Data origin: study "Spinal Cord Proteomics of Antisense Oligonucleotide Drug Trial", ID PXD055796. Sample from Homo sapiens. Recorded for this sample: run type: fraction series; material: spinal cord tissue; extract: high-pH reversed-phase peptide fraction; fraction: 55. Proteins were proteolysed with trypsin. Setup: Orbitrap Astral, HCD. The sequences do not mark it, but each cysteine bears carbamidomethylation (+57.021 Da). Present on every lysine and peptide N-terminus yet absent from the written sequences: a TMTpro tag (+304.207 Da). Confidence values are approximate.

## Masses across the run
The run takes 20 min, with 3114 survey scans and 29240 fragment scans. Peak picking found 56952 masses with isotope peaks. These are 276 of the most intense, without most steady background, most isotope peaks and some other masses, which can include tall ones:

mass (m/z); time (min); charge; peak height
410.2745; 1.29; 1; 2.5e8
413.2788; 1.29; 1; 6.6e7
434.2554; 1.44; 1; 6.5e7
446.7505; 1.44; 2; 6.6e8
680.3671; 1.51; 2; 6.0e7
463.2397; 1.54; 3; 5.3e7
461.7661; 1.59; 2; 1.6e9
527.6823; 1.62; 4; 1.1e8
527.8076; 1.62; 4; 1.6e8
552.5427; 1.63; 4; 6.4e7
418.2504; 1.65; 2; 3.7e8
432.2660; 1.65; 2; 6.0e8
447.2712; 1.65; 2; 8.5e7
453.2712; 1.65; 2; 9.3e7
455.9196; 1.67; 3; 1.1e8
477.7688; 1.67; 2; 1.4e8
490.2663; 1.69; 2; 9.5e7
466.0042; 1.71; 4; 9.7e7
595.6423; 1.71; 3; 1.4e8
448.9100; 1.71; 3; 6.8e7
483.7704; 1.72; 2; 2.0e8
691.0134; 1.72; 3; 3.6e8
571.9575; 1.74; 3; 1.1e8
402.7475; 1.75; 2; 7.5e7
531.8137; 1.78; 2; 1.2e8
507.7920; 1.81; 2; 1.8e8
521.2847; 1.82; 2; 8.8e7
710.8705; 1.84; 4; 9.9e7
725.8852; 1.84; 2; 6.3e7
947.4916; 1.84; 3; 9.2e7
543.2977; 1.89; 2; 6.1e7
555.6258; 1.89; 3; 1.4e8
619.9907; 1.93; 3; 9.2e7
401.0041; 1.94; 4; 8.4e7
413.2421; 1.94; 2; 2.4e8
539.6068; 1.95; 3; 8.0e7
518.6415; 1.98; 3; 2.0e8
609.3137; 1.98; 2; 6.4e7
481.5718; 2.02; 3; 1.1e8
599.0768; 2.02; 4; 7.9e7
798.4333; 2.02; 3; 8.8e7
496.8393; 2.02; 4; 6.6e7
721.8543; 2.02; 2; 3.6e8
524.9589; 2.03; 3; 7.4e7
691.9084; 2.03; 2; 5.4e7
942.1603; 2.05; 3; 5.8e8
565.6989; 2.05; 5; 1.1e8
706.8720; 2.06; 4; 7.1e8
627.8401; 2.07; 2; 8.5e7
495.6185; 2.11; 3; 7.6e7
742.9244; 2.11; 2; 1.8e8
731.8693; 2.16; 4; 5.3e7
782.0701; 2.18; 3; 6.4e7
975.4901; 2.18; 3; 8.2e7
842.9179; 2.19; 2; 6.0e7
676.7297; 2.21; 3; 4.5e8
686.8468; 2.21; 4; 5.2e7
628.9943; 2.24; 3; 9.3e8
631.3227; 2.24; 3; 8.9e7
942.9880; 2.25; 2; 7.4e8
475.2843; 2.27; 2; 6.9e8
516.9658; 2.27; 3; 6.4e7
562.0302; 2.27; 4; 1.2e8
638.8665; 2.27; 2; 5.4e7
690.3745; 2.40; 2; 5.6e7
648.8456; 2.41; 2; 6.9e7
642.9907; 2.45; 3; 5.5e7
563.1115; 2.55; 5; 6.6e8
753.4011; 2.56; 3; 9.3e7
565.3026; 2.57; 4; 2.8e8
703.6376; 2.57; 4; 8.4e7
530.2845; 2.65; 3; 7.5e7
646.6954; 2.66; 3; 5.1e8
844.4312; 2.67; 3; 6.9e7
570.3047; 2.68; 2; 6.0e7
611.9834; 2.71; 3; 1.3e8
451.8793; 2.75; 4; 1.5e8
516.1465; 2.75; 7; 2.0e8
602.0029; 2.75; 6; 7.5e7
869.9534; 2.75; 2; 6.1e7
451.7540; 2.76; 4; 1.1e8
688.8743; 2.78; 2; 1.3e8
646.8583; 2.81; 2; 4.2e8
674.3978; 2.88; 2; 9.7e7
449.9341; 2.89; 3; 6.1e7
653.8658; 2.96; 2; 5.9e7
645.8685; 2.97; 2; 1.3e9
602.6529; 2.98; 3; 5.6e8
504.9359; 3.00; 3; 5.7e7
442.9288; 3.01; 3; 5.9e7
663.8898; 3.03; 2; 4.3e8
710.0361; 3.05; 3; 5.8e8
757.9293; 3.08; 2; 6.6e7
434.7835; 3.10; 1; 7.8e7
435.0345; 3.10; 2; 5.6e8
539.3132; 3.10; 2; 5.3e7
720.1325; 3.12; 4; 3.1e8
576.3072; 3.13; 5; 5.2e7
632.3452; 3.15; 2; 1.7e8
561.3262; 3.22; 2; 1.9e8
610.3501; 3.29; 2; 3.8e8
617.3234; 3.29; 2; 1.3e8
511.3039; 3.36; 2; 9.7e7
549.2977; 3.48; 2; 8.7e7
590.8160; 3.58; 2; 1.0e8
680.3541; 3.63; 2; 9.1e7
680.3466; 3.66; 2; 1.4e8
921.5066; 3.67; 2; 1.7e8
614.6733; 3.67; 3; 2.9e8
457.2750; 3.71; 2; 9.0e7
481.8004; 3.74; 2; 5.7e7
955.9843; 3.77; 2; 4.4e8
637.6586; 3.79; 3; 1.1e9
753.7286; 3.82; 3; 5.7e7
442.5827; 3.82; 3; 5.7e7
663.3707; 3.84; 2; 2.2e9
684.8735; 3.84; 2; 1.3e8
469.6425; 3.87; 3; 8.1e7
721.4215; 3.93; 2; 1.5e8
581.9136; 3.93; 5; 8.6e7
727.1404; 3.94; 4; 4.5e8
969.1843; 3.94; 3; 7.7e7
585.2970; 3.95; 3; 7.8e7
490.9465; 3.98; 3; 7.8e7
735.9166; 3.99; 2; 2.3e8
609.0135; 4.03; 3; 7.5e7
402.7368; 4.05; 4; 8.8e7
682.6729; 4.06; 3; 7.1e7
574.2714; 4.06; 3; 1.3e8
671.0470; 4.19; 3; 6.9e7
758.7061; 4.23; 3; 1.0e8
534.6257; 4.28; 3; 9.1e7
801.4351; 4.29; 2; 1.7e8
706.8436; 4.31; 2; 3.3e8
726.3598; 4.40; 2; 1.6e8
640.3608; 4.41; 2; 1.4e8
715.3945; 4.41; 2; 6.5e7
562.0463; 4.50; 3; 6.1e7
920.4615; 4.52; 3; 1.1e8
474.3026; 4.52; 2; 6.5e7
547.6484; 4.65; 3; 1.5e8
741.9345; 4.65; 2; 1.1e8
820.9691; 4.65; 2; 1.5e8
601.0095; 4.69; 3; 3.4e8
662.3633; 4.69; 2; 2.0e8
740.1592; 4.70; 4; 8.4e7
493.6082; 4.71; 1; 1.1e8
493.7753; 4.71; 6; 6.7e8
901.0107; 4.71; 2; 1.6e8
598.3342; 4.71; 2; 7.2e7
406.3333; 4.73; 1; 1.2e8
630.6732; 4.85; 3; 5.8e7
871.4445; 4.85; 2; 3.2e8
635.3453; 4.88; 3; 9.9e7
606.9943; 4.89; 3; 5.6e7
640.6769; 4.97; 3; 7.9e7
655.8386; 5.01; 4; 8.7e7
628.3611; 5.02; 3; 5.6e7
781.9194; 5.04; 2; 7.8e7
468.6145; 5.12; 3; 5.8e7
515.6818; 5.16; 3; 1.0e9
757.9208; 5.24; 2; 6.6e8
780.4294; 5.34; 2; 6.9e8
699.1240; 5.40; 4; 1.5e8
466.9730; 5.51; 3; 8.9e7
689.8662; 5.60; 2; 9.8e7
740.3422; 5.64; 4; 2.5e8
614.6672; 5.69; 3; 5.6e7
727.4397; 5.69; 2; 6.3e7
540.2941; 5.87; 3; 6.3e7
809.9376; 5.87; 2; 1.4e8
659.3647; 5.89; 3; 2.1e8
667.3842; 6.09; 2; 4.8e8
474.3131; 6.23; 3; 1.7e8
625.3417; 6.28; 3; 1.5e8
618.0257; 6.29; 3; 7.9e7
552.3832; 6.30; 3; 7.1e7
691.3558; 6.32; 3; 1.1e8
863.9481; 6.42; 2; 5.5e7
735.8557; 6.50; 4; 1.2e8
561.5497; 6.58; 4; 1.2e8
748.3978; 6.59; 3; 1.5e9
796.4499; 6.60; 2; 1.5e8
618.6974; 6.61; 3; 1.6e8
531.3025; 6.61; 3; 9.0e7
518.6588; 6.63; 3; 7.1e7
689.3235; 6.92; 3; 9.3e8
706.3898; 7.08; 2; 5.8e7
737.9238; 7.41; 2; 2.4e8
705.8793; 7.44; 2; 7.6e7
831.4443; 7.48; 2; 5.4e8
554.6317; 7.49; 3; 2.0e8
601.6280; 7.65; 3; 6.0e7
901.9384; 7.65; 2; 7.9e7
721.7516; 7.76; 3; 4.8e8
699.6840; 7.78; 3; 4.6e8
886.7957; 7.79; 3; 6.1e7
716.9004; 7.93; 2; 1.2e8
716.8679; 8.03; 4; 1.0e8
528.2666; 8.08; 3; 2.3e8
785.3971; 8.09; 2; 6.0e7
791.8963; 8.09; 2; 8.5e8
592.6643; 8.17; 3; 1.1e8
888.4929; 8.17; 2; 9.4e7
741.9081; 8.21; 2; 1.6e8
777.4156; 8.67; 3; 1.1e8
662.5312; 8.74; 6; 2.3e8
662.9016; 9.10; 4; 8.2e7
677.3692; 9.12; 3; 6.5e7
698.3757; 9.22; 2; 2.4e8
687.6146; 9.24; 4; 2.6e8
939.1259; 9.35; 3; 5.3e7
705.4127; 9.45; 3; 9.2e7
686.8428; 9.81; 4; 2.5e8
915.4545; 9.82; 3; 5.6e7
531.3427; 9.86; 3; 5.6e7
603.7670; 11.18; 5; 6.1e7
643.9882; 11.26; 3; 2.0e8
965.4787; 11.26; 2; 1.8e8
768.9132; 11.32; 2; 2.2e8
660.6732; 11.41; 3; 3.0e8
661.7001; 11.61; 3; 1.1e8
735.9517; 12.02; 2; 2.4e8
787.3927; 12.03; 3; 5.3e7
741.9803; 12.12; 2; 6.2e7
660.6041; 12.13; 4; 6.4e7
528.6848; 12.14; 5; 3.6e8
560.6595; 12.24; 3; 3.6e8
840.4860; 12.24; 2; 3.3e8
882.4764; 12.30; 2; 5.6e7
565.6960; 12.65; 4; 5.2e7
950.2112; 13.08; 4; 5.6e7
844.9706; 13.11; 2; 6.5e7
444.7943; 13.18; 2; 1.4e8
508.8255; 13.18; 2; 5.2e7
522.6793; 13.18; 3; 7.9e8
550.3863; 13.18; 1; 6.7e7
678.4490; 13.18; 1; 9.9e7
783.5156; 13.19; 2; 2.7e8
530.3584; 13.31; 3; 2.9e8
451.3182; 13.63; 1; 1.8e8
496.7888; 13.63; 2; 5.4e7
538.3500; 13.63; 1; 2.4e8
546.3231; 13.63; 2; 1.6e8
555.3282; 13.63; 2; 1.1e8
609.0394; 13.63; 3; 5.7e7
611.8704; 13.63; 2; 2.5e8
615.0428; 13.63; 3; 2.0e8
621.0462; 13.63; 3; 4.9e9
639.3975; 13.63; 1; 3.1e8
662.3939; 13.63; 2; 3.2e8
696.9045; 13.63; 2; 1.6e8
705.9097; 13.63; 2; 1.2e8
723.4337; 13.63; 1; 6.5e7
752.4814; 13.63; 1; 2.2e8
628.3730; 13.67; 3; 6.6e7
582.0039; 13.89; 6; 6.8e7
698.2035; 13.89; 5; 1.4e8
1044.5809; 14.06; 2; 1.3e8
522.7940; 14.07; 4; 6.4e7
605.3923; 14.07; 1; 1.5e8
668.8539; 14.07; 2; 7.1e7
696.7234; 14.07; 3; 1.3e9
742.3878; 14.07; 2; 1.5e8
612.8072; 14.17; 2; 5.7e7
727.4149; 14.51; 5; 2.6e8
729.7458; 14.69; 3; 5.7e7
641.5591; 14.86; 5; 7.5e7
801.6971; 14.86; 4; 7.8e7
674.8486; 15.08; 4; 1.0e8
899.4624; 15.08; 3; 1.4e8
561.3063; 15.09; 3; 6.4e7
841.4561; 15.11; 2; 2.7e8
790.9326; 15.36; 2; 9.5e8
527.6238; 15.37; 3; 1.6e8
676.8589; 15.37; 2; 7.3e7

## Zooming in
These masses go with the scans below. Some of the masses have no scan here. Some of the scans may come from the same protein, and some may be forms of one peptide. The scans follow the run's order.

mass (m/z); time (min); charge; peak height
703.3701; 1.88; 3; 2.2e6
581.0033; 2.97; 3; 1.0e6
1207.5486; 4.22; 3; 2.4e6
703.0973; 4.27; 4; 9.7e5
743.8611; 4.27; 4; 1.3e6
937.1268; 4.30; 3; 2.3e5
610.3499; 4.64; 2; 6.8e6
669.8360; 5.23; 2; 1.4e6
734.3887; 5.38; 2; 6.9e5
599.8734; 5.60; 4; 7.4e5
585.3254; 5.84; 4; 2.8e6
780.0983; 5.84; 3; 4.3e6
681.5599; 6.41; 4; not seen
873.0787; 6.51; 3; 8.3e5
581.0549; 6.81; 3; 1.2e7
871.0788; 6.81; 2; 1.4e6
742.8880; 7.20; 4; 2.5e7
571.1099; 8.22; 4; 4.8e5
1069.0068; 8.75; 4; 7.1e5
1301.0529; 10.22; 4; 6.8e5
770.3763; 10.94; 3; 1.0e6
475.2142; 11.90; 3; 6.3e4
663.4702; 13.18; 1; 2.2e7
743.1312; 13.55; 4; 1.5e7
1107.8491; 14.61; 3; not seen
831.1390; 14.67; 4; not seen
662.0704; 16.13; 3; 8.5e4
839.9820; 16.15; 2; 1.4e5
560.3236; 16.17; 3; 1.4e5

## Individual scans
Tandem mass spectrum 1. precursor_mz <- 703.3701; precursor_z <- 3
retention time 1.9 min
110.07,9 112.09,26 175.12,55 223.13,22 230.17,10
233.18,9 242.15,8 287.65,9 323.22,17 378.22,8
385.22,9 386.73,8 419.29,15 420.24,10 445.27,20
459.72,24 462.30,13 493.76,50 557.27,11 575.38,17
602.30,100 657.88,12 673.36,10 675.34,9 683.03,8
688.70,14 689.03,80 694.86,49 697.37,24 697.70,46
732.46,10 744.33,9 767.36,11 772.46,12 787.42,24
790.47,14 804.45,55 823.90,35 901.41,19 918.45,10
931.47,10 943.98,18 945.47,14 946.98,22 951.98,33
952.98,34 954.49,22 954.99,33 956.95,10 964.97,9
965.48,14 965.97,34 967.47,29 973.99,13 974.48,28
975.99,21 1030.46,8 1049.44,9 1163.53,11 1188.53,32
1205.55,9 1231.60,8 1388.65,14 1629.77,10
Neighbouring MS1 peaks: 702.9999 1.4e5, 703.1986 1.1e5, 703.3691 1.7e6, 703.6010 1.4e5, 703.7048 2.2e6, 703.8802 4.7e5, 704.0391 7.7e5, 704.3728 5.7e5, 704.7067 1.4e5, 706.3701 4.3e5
Peptide: R(cit)LQSIGTENTEENRR
ID confidence: 90%
From: Fructose-bisphosphate aldolase A (ALDOA, P04075)
Marked peaks:
| m/z | ion |
|---|---|
| 112.09 | immonium R-NH3 |
| 175.12 | y1 |
| 223.13 | y3(2+) |
| 287.65 | y4(2+) |
| 386.73 | b4-H2O(2+) |
| 445.27 | y3 |
| 459.72 | y7(2+) |
| 462.30 | b1 |
| 557.27 | y4-NH3 |
| 575.38 | b2 |
| 694.86 | b10-NH3(2+) |
| 697.37 | precursor-H2O(3+) |
| 697.70 | precursor-NH3(3+) |
| 767.36 | y13(2+) |
| 772.46 | b4-H2O |
| 790.47 | b4 |
| 823.90 | y14(2+) |
| 901.41 | y7-NH3 |
| 918.45 | y7 |
| 1030.46 | y8-NH3 |
| 1188.53 | y10-NH3 |
| 1205.55 | y10 |
| 1388.65 | y12-NH3 |
| 1629.77 | y14-NH3 |

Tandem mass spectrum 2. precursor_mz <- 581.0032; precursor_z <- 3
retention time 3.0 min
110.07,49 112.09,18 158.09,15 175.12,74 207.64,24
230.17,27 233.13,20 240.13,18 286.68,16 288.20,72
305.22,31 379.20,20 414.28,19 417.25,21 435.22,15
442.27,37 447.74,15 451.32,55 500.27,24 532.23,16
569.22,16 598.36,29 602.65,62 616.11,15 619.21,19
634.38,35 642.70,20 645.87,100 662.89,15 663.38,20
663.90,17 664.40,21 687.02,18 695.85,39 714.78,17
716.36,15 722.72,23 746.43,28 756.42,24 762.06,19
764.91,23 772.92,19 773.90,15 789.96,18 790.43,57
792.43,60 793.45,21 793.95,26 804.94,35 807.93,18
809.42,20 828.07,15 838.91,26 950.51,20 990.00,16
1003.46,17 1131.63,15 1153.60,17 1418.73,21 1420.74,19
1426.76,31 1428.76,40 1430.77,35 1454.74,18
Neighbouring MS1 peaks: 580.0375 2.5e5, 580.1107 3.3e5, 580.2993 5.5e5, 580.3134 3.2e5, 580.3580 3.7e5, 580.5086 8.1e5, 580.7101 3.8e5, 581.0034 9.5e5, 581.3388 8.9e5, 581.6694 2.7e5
Peptide: TIDEKEELR
ID confidence: 95%
From: Ubiquitin-associated protein 1 (UBAP1, Q9NZ09)
Marked peaks:
| m/z | ion |
|---|---|
| 112.09 | immonium R-NH3 |
| 158.09 | y1-NH3 |
| 175.12 | y1 |
| 288.20 | y2 |
| 305.22 | cleaved tag |
| 417.25 | y3 |
| 598.36 | b5(2+) |
| 634.38 | b3 |
| 662.89 | b6(2+) |

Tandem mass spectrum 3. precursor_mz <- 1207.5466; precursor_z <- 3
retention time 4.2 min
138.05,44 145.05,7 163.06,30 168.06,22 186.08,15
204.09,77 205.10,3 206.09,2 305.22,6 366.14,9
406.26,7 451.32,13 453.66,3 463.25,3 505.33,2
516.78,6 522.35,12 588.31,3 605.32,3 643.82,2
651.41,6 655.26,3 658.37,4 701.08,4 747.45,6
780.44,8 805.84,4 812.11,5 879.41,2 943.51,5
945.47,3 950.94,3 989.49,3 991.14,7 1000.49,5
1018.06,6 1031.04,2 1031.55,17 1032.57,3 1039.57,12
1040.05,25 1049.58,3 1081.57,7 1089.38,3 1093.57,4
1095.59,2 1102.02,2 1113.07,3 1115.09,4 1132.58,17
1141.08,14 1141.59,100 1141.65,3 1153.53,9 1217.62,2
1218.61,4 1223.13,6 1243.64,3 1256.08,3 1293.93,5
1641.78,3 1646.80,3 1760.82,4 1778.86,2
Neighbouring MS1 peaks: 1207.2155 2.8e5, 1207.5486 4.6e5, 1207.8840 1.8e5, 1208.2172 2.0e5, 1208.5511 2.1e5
Peptide: TVLEN(HexNAc2Hex7)STSYEEAK as its M+1 isotope
ID confidence: 90%
From: Acid ceramidase (ASAH1, Q13510)
Marked peaks:
| m/z | ion |
|---|---|
| 138.05 | HexNAc fragment |
| 168.06 | HexNAc-2H2O |
| 186.08 | HexNAc-H2O |
| 204.09 | HexNAc |
| 305.22 | cleaved tag |
| 366.14 | HexHexNAc |
| 406.26 | b1 |
| 451.32 | y1 |
| 463.25 | y5-H2O(2+) |
| 505.33 | b2 |
| 522.35 | y2 |
| 651.41 | y3 |
| 747.45 | b4 |
| 780.44 | y4 |
| 943.51 | y5 |
| 991.14 | Y5(3+) |
| 1031.55 | b7-H2O |
| 1032.57 | b7-NH3 |
| 1040.05 | Y0(2+) |
| 1049.58 | b7 |
| 1141.59 | Y1(2+) |
| 1218.61 | y8 |

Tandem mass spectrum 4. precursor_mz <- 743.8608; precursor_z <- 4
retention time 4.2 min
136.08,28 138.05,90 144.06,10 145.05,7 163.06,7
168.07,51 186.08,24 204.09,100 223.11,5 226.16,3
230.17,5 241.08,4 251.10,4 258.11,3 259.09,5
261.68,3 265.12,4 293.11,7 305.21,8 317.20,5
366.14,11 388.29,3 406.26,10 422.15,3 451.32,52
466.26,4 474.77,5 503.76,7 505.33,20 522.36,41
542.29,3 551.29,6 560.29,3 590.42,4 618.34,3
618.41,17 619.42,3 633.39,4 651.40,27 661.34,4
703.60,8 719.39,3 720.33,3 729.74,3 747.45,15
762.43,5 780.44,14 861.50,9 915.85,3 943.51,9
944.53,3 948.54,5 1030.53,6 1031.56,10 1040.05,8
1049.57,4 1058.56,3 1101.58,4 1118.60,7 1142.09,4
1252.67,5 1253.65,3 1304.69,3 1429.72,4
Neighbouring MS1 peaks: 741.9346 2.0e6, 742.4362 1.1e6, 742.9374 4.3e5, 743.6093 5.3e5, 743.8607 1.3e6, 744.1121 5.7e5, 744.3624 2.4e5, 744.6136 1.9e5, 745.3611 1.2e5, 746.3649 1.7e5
Peptide: unknown

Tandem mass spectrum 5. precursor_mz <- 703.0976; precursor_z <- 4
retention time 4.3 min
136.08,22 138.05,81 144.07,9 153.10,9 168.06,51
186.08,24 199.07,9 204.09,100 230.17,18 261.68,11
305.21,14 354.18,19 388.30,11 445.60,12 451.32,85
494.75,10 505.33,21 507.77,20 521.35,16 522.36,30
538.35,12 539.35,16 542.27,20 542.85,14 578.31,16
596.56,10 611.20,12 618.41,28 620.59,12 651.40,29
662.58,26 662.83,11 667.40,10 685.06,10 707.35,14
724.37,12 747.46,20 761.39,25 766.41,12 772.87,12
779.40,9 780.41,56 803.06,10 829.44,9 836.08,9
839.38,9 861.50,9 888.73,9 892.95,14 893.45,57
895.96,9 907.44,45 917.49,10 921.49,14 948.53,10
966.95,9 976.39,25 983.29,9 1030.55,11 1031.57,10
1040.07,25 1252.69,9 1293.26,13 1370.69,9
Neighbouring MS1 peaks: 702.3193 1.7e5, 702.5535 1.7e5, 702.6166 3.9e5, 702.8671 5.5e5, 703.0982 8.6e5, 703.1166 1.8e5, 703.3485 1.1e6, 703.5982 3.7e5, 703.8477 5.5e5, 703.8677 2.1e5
Peptide: TVLEN(HexNAc2Hex2)STSYEEAK
ID confidence: 90%
From: Acid ceramidase (ASAH1, Q13510)
Marked peaks:
| m/z | ion |
|---|---|
| 136.08 | immonium Y |
| 138.05 | HexNAc fragment |
| 144.07 | HexNAc fragment |
| 168.06 | HexNAc-2H2O |
| 186.08 | HexNAc-H2O |
| 204.09 | HexNAc |
| 261.68 | y2(2+) |
| 305.21 | cleaved tag |
| 451.32 | y1 |
| 505.33 | b2 |
| 522.36 | y2 |
| 618.41 | b3 |
| 651.40 | y3 |
| 662.58 | Y3(4+) |
| 662.83 | Y3(4+) M+1 |
| 747.46 | b4 |
| 761.39 | Y1(3+) |
| 861.50 | b5 |
| 948.53 | b6 |
| 1031.57 | b7-H2O |
| 1040.07 | Y0(2+) |

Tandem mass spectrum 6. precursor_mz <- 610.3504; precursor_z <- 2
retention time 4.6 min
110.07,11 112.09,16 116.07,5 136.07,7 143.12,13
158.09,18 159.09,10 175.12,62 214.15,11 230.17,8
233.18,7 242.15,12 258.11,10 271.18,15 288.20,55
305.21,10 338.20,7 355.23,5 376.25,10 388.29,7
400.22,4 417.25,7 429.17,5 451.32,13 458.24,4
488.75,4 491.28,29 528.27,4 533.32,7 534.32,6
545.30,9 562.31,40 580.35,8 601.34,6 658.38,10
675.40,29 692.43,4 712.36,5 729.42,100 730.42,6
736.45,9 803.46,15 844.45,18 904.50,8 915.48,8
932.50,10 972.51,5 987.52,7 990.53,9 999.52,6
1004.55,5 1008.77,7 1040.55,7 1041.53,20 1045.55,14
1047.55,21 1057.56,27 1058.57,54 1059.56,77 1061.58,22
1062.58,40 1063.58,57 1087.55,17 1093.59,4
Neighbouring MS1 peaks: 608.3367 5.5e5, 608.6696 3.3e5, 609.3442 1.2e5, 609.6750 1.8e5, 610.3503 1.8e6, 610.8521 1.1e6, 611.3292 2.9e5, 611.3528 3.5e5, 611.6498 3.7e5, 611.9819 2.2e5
Peptide: ADALQELR
ID confidence: 99%
From: Prelamin-A/C (LMNA, P02545)
Marked peaks:
| m/z | ion |
|---|---|
| 112.09 | immonium R-NH3 |
| 158.09 | y1-NH3 |
| 175.12 | y1 |
| 214.15 | LQ-CO internal |
| 242.15 | LQ internal |
| 258.11 | QE internal |
| 271.18 | y2-NH3 |
| 288.20 | y2 |
| 305.21 | cleaved tag |
| 376.25 | b1 |
| 400.22 | y3-NH3 |
| 417.25 | y3 |
| 491.28 | b2 |
| 528.27 | y4-NH3 |
| 534.32 | a3 |
| 545.30 | y4 |
| 562.31 | b3 |
| 601.34 | precursor-H2O(2+) |
| 658.38 | y5 |
| 675.40 | b4 |
| 729.42 | y6 |
| 803.46 | b5 |
| 844.45 | y7 |
| 904.50 | a6 |
| 915.48 | b6-NH3 |
| 932.50 | b6 |

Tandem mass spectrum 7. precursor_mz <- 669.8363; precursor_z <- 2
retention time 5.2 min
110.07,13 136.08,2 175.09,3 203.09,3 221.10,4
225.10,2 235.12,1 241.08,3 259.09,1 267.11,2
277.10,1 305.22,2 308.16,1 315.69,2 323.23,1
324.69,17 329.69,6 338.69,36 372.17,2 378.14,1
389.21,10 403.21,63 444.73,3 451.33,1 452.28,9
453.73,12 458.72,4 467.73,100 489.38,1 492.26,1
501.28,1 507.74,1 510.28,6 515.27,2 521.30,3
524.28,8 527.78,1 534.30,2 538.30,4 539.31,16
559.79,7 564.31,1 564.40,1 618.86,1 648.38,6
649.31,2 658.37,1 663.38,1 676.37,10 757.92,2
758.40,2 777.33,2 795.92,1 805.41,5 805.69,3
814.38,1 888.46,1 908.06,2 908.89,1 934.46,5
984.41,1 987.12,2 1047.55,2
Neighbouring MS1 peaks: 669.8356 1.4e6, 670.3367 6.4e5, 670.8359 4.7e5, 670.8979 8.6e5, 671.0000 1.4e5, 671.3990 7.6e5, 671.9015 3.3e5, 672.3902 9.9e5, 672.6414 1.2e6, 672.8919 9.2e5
Peptide: FSHEEIAMA
ID confidence: 99%
From: Fructose-bisphosphate aldolase A (ALDOA, P04075)
Marked peaks:
| m/z | ion |
|---|---|
| 110.07 | immonium H |
| 203.09 | y2-H2O |
| 221.10 | y2 |
| 241.08 | EE-H2O internal |
| 259.09 | EE internal |
| 267.11 | HE internal |
| 372.17 | EEI internal |
| 403.21 | b4(2+) |
| 452.28 | b1 |
| 458.72 | b5-H2O(2+) |
| 467.73 | b5(2+) |
| 515.27 | b6-H2O(2+) |
| 521.30 | b2-H2O |
| 524.28 | b6(2+) |
| 539.31 | b2 |
| 559.79 | b7(2+) |
| 648.38 | a3 |
| 658.37 | b3-H2O |
| 676.37 | b3 |
| 805.41 | b4 |
| 934.46 | b5 |
| 1047.55 | b6 |

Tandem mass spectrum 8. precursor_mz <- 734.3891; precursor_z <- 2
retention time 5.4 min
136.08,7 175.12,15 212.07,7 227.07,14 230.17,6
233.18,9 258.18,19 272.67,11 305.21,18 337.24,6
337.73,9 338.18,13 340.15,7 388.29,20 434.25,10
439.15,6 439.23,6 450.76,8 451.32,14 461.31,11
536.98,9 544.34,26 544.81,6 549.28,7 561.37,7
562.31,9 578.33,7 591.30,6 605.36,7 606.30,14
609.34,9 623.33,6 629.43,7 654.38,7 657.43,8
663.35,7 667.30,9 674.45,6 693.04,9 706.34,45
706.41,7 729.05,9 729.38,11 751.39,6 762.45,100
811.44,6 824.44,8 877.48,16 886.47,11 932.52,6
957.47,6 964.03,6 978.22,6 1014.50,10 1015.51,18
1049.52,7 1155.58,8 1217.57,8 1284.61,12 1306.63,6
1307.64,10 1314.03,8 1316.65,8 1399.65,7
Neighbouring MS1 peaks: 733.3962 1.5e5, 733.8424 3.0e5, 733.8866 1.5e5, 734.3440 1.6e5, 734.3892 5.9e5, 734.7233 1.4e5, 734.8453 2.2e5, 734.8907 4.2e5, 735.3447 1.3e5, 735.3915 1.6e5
Peptide: NGDDPLLTYR
ID confidence: 99%
From: Prelamin-A/C (LMNA, P02545)
Marked peaks:
| m/z | ion |
|---|---|
| 136.08 | immonium Y |
| 175.12 | y1 |
| 305.21 | cleaved tag |
| 338.18 | y2 |
| 439.23 | y3 |
| 591.30 | b3 |
| 706.34 | b4 |
| 762.45 | y6 |
| 877.48 | y7 |
| 1049.52 | y9 |

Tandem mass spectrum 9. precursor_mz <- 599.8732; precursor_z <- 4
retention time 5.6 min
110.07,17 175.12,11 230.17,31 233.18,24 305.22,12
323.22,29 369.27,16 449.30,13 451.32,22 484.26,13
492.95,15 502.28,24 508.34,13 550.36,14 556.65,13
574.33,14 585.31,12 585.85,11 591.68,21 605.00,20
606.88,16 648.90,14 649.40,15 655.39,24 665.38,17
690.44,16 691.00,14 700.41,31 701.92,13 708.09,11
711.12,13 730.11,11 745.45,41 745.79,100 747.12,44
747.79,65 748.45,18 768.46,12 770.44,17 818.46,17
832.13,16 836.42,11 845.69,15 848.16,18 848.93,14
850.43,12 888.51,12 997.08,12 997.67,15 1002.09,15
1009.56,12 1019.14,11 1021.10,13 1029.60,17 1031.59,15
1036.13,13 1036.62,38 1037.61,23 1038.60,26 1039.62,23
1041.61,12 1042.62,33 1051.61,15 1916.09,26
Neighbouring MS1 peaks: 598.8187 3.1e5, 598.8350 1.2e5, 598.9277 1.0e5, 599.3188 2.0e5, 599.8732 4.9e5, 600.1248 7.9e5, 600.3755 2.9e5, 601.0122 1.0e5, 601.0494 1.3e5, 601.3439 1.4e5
Peptide: KFIWNSEKK
ID confidence: 90%
From: Sodium/potassium-transporting ATPase subunit beta-1 (ATP1B1, P05026)
Marked peaks:
| m/z | ion |
|---|---|
| 305.22 | cleaved tag |
| 369.27 | b1(2+) |
| 451.32 | y1 |
| 550.36 | y4(2+) |
| 649.40 | b5(2+) |
| 700.41 | y6(2+) |
| 748.45 | y7-NH3(2+) |
| 997.67 | b3 |

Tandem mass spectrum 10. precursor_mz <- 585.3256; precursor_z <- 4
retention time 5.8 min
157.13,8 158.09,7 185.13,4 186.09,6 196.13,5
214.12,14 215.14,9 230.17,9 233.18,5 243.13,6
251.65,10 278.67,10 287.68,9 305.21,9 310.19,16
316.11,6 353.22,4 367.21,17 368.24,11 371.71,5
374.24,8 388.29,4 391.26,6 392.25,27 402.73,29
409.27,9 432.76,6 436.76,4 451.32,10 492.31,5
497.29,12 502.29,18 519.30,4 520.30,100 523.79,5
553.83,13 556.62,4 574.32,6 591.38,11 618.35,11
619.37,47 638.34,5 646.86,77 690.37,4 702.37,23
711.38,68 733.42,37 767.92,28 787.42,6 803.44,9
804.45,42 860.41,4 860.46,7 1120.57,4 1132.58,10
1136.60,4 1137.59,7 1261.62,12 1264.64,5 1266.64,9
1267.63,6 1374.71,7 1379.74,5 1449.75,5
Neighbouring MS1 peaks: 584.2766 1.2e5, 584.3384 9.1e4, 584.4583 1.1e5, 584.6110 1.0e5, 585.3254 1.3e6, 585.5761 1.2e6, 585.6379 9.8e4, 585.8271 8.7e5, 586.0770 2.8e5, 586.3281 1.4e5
Peptide: SQVNALEGELEEQRK
ID confidence: 99%
From: Huntingtin-interacting protein 1-related protein (HIP1R, O75146)
Marked peaks:
| m/z | ion |
|---|---|
| 157.13 | AL-CO internal |
| 158.09 | NA-CO internal |
| 185.13 | AL internal |
| 186.09 | NA internal |
| 214.12 | VN internal |
| 215.14 | LE-CO internal |
| 243.13 | LE internal |
| 305.21 | cleaved tag |
| 316.11 | EGE internal |
| 368.24 | y3(2+) |
| 392.25 | b1 |
| 432.76 | y4(2+) |
| 451.32 | y1 |
| 492.31 | a2 |
| 497.29 | y5(2+) |
| 502.29 | b2-H2O |
| 520.30 | b2 |
| 553.83 | y6(2+) |
| 591.38 | a3 |
| 618.35 | y7(2+) |
| 619.37 | b3 |
| 638.34 | y8-NH3(2+) |
| 646.86 | y8(2+) |
| 702.37 | y9-H2O(2+) |
| 711.38 | y9(2+) |
| 733.42 | b4 |
| 767.92 | y10(2+) |
| 787.42 | b5-NH3 |
| 803.44 | y11(2+) |
| 804.45 | b5 |
| 860.46 | y12(2+) |

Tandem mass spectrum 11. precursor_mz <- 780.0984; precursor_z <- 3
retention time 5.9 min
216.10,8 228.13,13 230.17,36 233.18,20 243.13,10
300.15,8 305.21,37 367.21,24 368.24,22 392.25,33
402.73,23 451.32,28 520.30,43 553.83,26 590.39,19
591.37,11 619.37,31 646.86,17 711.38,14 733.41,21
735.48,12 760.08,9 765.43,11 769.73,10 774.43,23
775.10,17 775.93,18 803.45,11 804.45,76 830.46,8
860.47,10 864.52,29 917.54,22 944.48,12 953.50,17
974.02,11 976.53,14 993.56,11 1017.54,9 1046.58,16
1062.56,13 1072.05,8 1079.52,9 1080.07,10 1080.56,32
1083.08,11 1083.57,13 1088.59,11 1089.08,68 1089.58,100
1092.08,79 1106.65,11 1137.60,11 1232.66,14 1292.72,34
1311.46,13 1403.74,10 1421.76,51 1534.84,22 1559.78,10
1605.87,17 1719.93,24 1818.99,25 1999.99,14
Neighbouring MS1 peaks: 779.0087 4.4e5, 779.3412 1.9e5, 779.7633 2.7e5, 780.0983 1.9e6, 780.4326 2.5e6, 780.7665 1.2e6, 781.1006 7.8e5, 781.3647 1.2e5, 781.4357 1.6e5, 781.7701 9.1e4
Same neutral mass as scan 10, in a different charge state and at about the same time. Recurring here: that scan's b5, y1, y3(2+), y6(2+), y8(2+), y9(2+), y11(2+) and y12(2+).
Peptide: SQVNALEGELEEQRK
ID confidence: 99%
From: Huntingtin-interacting protein 1-related protein (HIP1R, O75146)
Marked peaks:
| m/z | ion |
|---|---|
| 228.13 | QV internal |
| 243.13 | LE internal |
| 300.15 | LEG internal |
| 305.21 | cleaved tag |
| 368.24 | y3(2+) |
| 392.25 | b1 |
| 451.32 | y1 |
| 520.30 | b2 |
| 553.83 | y6(2+) |
| 590.39 | y2-NH3 |
| 591.37 | a3 |
| 619.37 | b3 |
| 646.86 | y8(2+) |
| 711.38 | y9(2+) |
| 733.41 | b4 |
| 735.48 | y3 |
| 774.43 | precursor-NH3(3+) |
| 803.45 | y11(2+) |
| 804.45 | b5 |
| 860.47 | y12(2+) |
| 864.52 | y4 |
| 917.54 | b6 |
| 944.48 | b14(2+) |
| 974.02 | y14(2+) |
| 976.53 | y5-NH3 |
| 993.56 | y5 |
| 1046.58 | b7 |
| 1106.65 | y6 |
| 1232.66 | b9 |
| 1292.72 | y8 |
| 1403.74 | y9-H2O |
| 1421.76 | y9 |
| 1534.84 | y10 |
| 1605.87 | y11 |
| 1719.93 | y12 |
| 1818.99 | y13 |

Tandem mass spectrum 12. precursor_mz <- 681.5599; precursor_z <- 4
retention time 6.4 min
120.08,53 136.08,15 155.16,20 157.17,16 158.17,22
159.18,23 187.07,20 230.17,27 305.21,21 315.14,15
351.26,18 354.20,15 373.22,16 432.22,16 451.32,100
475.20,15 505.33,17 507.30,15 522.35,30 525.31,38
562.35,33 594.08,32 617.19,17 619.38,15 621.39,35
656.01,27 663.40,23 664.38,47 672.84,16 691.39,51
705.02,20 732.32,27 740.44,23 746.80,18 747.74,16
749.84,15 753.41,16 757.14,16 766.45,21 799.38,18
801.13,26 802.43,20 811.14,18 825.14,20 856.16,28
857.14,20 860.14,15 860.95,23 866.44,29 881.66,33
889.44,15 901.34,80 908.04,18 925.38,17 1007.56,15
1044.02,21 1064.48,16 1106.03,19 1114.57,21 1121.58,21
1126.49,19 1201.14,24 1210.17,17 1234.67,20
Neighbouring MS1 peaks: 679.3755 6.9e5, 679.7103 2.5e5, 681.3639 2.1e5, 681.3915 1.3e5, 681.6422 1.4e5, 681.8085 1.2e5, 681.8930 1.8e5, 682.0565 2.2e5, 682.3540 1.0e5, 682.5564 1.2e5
Peptide: SLGECCDVEDSTTCFNAK with a sodium ion in place of a proton (+21.982 Da); the site is not settled
ID confidence: 40%
From: Vitamin D-binding protein (GC, P02774), if the peptide is right
Marked peaks:
| m/z | ion |
|---|---|
| 120.08 | immonium F |
| 305.21 | cleaved tag |
| 451.32 | y1 |
| 505.33 | b2 |
| 522.35 | y2 |
| 562.35 | b3 |
| 619.38 | y3-NH3 |
| 691.39 | b4 |
| 749.84 | y10(2+) |
| 766.45 | y4-NH3 |
| 799.38 | y11(2+) |
| 1126.49 | b7 |

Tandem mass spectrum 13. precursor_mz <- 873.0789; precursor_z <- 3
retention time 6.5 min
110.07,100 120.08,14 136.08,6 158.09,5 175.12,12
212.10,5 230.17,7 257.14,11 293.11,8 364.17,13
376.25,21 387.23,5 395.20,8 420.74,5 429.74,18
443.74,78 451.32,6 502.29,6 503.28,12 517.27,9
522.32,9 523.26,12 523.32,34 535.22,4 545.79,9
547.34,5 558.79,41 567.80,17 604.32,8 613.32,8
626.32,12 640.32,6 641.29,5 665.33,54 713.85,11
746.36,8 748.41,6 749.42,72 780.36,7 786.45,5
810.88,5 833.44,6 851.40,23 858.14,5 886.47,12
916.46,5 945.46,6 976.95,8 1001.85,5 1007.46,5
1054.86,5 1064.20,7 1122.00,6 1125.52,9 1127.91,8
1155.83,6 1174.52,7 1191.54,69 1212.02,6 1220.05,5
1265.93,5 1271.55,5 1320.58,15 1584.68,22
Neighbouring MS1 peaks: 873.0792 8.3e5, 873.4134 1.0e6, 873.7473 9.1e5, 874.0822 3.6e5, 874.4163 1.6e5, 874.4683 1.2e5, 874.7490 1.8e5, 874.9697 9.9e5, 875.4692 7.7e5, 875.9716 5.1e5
Peptide: AFPEHFTYEPNEADAAQGYR
ID confidence: 99%
From: Glycogen [starch] synthase, muscle (GYS1, P13807)
Marked peaks:
| m/z | ion |
|---|---|
| 110.07 | immonium H |
| 120.08 | immonium F |
| 136.08 | immonium Y |
| 158.09 | y1-NH3 |
| 175.12 | y1 |
| 212.10 | PN internal |
| 293.11 | YE internal |
| 376.25 | b1 |
| 395.20 | y3 |
| 443.74 | b5(2+) |
| 517.27 | b6(2+) |
| 523.26 | y4 |
| 523.32 | b2 |
| 558.79 | b7-H2O(2+) |
| 567.80 | b7(2+) |
| 640.32 | b8-H2O(2+) |
| 665.33 | y6 |
| 713.85 | b9(2+) |
| 749.42 | b4 |
| 780.36 | y7 |
| 810.88 | b11-NH3(2+) |
| 851.40 | y8 |
| 886.47 | b5 |
| 976.95 | b14(2+) |
| 1174.52 | y11-NH3 |
| 1191.54 | y11 |
| 1320.58 | y12 |
| 1584.68 | y14 |

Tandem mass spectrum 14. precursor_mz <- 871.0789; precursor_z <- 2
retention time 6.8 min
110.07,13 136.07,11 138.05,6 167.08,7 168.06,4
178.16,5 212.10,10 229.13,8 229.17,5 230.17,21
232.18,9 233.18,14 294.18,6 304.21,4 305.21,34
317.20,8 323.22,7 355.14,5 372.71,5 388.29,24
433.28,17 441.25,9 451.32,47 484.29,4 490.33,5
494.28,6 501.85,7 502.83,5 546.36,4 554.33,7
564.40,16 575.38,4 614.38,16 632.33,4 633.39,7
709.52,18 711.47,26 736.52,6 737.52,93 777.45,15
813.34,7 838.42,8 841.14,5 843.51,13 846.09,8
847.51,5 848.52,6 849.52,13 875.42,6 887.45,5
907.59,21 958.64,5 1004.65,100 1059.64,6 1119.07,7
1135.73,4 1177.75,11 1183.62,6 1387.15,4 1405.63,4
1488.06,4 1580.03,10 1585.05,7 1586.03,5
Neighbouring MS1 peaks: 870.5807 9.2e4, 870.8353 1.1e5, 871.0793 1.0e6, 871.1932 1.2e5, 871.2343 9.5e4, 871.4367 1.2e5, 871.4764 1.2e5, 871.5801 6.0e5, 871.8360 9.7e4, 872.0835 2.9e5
Peptide: KPPVFLK
ID confidence: 90%
From: Oxaloacetate tautomerase FAHD2B, mitochondrial (FAHD2B, Q6P2I3) (or a close relative)
Marked peaks:
| m/z | ion |
|---|---|
| 294.18 | PPV internal |
| 305.21 | cleaved tag |
| 441.25 | PPVF internal |
| 451.32 | y1 |
| 502.83 | y6(2+) |
| 554.33 | PPVFL internal |
| 564.40 | y2 |
| 709.52 | a1 |
| 711.47 | y3 |
| 737.52 | b1 |
| 907.59 | y5 |
| 1004.65 | y6 |
| 1177.75 | b5 |

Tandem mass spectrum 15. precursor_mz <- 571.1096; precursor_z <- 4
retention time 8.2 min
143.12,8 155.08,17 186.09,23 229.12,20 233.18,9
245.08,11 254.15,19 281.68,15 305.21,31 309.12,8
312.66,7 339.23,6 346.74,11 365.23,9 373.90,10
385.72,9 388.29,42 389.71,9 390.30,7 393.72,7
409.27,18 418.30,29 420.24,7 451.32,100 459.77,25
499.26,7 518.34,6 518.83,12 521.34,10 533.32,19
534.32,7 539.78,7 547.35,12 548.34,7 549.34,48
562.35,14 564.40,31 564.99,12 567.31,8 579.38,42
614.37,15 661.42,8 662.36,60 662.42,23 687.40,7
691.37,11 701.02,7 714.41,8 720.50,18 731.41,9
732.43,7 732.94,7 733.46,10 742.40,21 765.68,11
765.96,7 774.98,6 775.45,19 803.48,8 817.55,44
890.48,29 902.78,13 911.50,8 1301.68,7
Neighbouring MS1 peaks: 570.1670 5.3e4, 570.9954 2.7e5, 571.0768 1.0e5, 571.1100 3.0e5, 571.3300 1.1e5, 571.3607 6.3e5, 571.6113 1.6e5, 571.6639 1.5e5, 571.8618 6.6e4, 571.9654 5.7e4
Peptide: IMIANANKPGVLK
ID confidence: 99%
From: Calmegin (CLGN, O14967)
Marked peaks:
| m/z | ion |
|---|---|
| 254.15 | PGV internal |
| 305.21 | cleaved tag |
| 390.30 | a1 |
| 409.27 | y5(2+) |
| 418.30 | b1 |
| 451.32 | y1 |
| 521.34 | a2 |
| 549.34 | b2 |
| 564.40 | y2 |
| 662.42 | b3 |
| 720.50 | y4 |
| 732.43 | NANK internal |
| 732.94 | b8(2+) |
| 733.46 | b4 |
| 774.98 | y9(2+) |
| 817.55 | y5 |

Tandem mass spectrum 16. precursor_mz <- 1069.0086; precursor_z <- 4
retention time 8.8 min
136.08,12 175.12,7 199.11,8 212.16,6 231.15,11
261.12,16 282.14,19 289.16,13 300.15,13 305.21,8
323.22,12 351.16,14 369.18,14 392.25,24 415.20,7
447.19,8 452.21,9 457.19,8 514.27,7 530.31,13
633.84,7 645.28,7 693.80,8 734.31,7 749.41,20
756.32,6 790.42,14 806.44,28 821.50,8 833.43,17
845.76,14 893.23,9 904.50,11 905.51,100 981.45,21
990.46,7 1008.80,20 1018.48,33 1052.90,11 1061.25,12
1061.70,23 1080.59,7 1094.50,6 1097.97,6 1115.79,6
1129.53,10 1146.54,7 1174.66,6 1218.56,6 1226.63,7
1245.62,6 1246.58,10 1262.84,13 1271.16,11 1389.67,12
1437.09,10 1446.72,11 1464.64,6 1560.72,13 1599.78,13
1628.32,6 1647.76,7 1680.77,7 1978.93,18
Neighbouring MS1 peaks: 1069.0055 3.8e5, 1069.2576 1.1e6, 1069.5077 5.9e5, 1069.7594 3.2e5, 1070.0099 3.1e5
Peptide: SPPYGVPTTSTPYEGPTEEPFSSGGGGSVQGQSSEQLNR
ID confidence: 90%
From: Mitochondrial outer membrane protein SLC25A46 (SLC25A46, Q96AG3)
Marked peaks:
| m/z | ion |
|---|---|
| 136.08 | immonium Y |
| 175.12 | y1 |
| 199.11 | PT internal |
| 261.12 | PY internal |
| 289.16 | y2 |
| 300.15 | PTT internal |
| 305.21 | cleaved tag |
| 392.25 | b1 |
| 415.20 | PPYG internal |
| 447.19 | PYEG internal |
| 457.19 | PTEE internal |
| 514.27 | PPYGV internal |
| 530.31 | y4 |
| 749.41 | b4 |
| 806.44 | b5 |
| 833.43 | y7 |
| 905.51 | b6 |
| 981.45 | y20-NH3(2+) |
| 1018.48 | y9 |
| 1129.53 | y10-NH3 |
| 1146.54 | y10 |
| 1245.62 | y11 |
| 1246.58 | y25(2+) |
| 1389.67 | y13 |
| 1446.72 | y14 |
| 1560.72 | y16 |
| 1647.76 | y17 |
| 1978.93 | y20 |

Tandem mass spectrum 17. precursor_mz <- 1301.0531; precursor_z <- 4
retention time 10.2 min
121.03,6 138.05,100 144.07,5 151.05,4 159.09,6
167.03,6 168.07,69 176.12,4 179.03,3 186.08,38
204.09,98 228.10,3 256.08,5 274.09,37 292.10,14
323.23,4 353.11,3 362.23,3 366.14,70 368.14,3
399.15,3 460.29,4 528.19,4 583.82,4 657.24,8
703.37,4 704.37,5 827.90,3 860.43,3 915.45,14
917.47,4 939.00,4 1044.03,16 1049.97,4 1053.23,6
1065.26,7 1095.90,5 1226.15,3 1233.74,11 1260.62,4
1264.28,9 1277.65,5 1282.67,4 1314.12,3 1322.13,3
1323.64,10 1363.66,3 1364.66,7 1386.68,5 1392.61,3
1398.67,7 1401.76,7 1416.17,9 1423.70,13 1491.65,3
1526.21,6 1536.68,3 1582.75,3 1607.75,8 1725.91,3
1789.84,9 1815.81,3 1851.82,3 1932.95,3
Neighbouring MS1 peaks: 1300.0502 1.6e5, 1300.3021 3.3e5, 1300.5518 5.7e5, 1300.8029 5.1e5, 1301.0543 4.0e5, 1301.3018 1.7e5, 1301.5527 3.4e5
Peptide: GLTFQQNASSMCVPDQDTAIR, glycosylated (about 2556 Da of glycan, composition uncertain), taking the precursor as the M+2 isotope peak
ID confidence: 90%
From: Immunoglobulin heavy constant mu (IGHM, P01871) (or a close relative)
Marked peaks:
| m/z | ion |
|---|---|
| 138.05 | HexNAc fragment |
| 144.07 | HexNAc fragment |
| 168.07 | HexNAc-2H2O |
| 186.08 | HexNAc-H2O |
| 204.09 | HexNAc |
| 362.23 | b1 |
| 366.14 | HexHexNAc |
| 460.29 | y4 |
| 528.19 | Hex2HexNAc |
| 703.37 | y6 |
| 915.45 | y8 |
| 1322.13 | Y0(2+) |
| 1392.61 | y12 |
| 1423.70 | Y1(2+) |

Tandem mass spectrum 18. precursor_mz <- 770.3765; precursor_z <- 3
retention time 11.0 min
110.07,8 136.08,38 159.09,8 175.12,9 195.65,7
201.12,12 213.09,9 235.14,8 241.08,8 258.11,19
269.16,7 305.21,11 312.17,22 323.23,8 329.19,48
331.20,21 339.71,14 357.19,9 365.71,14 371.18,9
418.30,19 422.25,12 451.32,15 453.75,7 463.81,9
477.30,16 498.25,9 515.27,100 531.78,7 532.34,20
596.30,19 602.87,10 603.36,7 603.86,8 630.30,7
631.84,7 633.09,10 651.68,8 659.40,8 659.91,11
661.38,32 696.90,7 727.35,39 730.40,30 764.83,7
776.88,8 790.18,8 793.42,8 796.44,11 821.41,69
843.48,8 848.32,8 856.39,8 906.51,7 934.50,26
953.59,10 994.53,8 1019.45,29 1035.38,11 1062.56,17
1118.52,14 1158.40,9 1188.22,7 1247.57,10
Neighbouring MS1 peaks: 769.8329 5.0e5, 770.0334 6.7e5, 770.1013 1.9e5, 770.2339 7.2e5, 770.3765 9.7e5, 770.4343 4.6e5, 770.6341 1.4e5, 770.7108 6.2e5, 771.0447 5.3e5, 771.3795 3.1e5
Peptide: LNECLQEVYEPDWPGR
ID confidence: 99%
From: Myc box-dependent-interacting protein 1 (BIN1, O00499)
Marked peaks:
| m/z | ion |
|---|---|
| 136.08 | immonium Y |
| 159.09 | immonium W |
| 175.12 | y1 |
| 213.09 | PD internal |
| 258.11 | QE internal |
| 305.21 | cleaved tag |
| 312.17 | y3-NH3 |
| 329.19 | y3 |
| 418.30 | b1 |
| 498.25 | y4-NH3 |
| 515.27 | y4 |
| 532.34 | b2 |
| 630.30 | y5 |
| 661.38 | b3 |
| 727.35 | y6 |
| 793.42 | a4 |
| 821.41 | b4 |
| 856.39 | y7 |
| 906.51 | a5 |
| 934.50 | b5 |
| 1019.45 | y8 |
| 1062.56 | b6 |
| 1118.52 | y9 |
| 1247.57 | y10 |

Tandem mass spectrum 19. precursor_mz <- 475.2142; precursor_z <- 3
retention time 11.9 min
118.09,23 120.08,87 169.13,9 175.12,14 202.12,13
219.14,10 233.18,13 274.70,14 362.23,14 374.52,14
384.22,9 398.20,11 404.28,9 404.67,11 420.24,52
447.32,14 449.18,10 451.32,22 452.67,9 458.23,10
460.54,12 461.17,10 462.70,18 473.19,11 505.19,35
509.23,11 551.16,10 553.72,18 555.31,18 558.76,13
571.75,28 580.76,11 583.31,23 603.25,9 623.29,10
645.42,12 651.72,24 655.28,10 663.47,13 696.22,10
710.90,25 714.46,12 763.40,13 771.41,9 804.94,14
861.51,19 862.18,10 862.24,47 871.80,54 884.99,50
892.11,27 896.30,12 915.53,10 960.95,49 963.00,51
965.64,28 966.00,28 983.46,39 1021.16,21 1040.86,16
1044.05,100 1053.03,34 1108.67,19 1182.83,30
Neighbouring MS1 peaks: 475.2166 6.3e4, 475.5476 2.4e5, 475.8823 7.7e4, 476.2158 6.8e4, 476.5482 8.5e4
Peptide: DCPDPCIGW
ID confidence: 60%
From: Acid ceramidase (ASAH1, Q13510), if the peptide is right
Marked peaks:
| m/z | ion |
|---|---|
| 420.24 | b1 |

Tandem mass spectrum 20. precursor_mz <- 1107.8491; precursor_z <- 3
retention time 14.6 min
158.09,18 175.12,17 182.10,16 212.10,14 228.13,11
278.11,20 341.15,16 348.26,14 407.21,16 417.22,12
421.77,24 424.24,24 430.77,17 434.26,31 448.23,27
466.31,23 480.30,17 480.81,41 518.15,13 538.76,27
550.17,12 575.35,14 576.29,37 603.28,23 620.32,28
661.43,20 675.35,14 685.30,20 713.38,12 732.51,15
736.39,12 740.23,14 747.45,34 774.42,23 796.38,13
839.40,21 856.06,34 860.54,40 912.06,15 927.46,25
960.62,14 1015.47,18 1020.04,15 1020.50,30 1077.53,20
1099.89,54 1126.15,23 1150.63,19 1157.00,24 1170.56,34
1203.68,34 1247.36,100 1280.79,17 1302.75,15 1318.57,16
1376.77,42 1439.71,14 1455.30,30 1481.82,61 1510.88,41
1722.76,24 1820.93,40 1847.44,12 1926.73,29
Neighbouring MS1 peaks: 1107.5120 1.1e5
Peptide: ELISLVEDVSSNYDGCCEGDVVQCIR as its M+1 isotope
ID confidence: 90%
From: Afamin (AFM, P43652)
Marked peaks:
| m/z | ion |
|---|---|
| 158.09 | y1-NH3 |
| 175.12 | y1 |
| 434.26 | b1 |
| 448.23 | y3 |
| 576.29 | y4 |
| 675.35 | y5 |
| 747.45 | b4 |
| 774.42 | y6 |
| 860.54 | b5 |
| 1203.68 | b8 |
| 1302.75 | b9 |

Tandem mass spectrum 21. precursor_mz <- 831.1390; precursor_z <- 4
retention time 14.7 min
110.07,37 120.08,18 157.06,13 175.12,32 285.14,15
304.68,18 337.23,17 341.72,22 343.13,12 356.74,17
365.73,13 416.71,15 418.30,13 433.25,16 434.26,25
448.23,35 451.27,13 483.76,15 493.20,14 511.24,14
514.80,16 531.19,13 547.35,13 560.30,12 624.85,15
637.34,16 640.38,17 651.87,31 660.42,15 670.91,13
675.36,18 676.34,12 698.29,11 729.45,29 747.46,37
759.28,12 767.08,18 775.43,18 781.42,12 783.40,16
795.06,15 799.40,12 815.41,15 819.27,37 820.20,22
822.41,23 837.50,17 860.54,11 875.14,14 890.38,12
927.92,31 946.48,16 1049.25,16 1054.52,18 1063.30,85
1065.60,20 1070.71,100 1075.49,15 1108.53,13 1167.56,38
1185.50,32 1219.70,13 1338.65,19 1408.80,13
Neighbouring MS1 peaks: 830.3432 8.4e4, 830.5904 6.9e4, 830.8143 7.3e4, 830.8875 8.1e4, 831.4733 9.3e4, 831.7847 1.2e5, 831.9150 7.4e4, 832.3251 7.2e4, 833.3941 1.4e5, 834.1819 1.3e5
Peptide: ELISLVEDVSSNYDGCCEGDVVQCIR as its M+1 isotope
ID confidence: 90%
From: Afamin (AFM, P43652)
Marked peaks:
| m/z | ion |
|---|---|
| 175.12 | y1 |
| 434.26 | b1 |
| 448.23 | y3 |
| 547.35 | b2 |
| 660.42 | b3 |
| 675.36 | y5 |
| 698.29 | y11(2+) |
| 729.45 | b4-H2O |
| 747.46 | b4 |
| 860.54 | b5 |
| 946.48 | y8 |

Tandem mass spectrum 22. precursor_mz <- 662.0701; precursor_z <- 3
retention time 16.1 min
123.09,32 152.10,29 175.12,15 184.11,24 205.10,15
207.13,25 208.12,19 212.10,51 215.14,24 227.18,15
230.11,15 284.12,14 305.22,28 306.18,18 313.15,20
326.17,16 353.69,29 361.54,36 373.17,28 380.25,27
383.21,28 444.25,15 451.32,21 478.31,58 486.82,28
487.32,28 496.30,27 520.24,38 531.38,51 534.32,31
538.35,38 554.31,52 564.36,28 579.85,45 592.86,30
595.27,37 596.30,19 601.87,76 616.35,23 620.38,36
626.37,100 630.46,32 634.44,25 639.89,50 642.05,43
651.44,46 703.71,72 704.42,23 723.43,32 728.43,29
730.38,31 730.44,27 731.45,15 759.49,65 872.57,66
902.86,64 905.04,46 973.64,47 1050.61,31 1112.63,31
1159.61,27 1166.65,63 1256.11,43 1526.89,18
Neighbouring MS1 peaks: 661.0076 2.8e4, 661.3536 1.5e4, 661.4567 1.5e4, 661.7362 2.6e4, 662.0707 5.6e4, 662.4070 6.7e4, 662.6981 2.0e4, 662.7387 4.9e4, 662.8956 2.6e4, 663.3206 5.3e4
Peptide: LLVELTQTMLSK
ID confidence: 99%
From: Eukaryotic translation initiation factor 5B (EIF5B, O60841)
Marked peaks:
| m/z | ion |
|---|---|
| 451.32 | y1 |
| 531.38 | b2 |
| 538.35 | y2 |
| 630.46 | b3 |
| 651.44 | y3 |
| 759.49 | b4 |
| 872.57 | b5 |
| 973.64 | b6 |
| 1112.63 | y7 |

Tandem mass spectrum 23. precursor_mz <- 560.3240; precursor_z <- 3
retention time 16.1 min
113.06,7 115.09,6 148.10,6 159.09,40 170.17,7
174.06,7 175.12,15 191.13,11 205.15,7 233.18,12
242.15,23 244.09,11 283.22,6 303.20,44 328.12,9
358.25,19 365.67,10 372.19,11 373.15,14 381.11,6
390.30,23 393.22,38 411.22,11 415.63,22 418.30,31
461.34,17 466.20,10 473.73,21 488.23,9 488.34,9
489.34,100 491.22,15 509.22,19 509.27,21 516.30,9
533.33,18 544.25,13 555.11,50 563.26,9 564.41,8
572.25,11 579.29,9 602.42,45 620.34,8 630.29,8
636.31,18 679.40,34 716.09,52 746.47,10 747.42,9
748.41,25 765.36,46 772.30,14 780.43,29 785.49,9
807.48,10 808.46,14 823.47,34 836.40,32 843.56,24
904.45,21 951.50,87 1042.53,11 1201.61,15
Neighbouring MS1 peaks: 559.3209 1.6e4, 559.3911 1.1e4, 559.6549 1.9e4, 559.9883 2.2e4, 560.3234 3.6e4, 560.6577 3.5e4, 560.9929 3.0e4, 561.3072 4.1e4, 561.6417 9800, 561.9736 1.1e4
Peptide: LALIQAWADAFR
ID confidence: 99%
From: TOM1-like protein 2 (TOM1L2, Q6ZVM7)
Marked peaks:
| m/z | ion |
|---|---|
| 159.09 | immonium W |
| 175.12 | y1 |
| 373.15 | WAD internal |
| 390.30 | a1 |
| 393.22 | y3 |
| 418.30 | b1 |
| 461.34 | a2 |
| 473.73 | y8-H2O(2+) |
| 489.34 | b2 |
| 491.22 | y4-NH3 |
| 579.29 | y5 |
| 602.42 | b3 |
| 765.36 | y6 |
| 836.40 | y7 |
| 843.56 | b5 |

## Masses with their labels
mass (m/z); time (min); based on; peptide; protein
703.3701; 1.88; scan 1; R(cit)LQSIGTENTEENRR; ALDOA
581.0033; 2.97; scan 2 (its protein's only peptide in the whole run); TIDEKEELR; UBAP1 (rests on one peptide)
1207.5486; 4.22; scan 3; TVLEN(HexNAc2Hex7)STSYEEAK as its M+1 isotope; ASAH1
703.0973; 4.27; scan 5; TVLEN(HexNAc2Hex2)STSYEEAK; ASAH1
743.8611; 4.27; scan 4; unknown; -
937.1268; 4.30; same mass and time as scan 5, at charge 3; TVLEN(HexNAc2Hex2)STSYEEAK; ASAH1
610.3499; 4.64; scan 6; ADALQELR; LMNA
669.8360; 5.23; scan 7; FSHEEIAMA; ALDOA
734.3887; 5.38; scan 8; NGDDPLLTYR; LMNA
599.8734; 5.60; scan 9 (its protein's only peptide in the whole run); KFIWNSEKK; ATP1B1 (rests on one peptide)
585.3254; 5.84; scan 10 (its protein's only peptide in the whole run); SQVNALEGELEEQRK; HIP1R (rests on one peptide)
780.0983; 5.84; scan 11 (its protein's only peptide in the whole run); SQVNALEGELEEQRK; HIP1R (rests on one peptide)
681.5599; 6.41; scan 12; SLGECCDVEDSTTCFNAK with a sodium ion in place of a proton (+21.982 Da); the site is not settled (only a guess); GC, if the peptide is right
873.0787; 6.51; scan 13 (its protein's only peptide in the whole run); AFPEHFTYEPNEADAAQGYR; GYS1 (rests on one peptide)
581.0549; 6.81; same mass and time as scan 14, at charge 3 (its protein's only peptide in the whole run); KPPVFLK; FAHD2B (or a close relative) (rests on one peptide)
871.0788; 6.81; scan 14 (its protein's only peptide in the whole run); KPPVFLK; FAHD2B (or a close relative) (rests on one peptide)
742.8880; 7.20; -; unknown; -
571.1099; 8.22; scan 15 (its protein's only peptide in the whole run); IMIANANKPGVLK; CLGN (rests on one peptide)
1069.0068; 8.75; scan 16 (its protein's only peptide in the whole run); SPPYGVPTTSTPYEGPTEEPFSSGGGGSVQGQSSEQLNR; SLC25A46 (rests on one peptide)
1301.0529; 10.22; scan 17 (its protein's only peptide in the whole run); GLTFQQNASSMCVPDQDTAIR carrying about 2556 Da of N-glycan of unsettled composition, taking the precursor as the M+2 isotope peak; IGHM (or a close relative) (rests on one peptide)
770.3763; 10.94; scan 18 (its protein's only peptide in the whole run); LNECLQEVYEPDWPGR; BIN1 (rests on one peptide)
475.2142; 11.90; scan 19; DCPDPCIGW (uncertain); ASAH1, if the peptide is right
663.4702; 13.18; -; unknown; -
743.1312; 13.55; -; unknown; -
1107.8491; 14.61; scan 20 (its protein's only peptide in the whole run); ELISLVEDVSSNYDGCCEGDVVQCIR as its M+1 isotope; AFM (rests on one peptide)
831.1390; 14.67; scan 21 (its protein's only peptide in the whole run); ELISLVEDVSSNYDGCCEGDVVQCIR as its M+1 isotope; AFM (rests on one peptide)
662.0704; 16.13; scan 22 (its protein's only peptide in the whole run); LLVELTQTMLSK; EIF5B (rests on one peptide)
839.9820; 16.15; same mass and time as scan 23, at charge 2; LALIQAWADAFR; TOM1L2
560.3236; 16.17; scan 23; LALIQAWADAFR; TOM1L2

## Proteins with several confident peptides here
- Scans 1 and 7: 2 peptides of Fructose-bisphosphate aldolase A (ALDOA, P04075). These scans cover residues 43-57 and 244-252 of its 364 residues.
- Scans 6 and 8: 2 peptides of Prelamin-A/C (LMNA, P02545). These scans cover residues 242-249 and 473-482 of its 664 residues.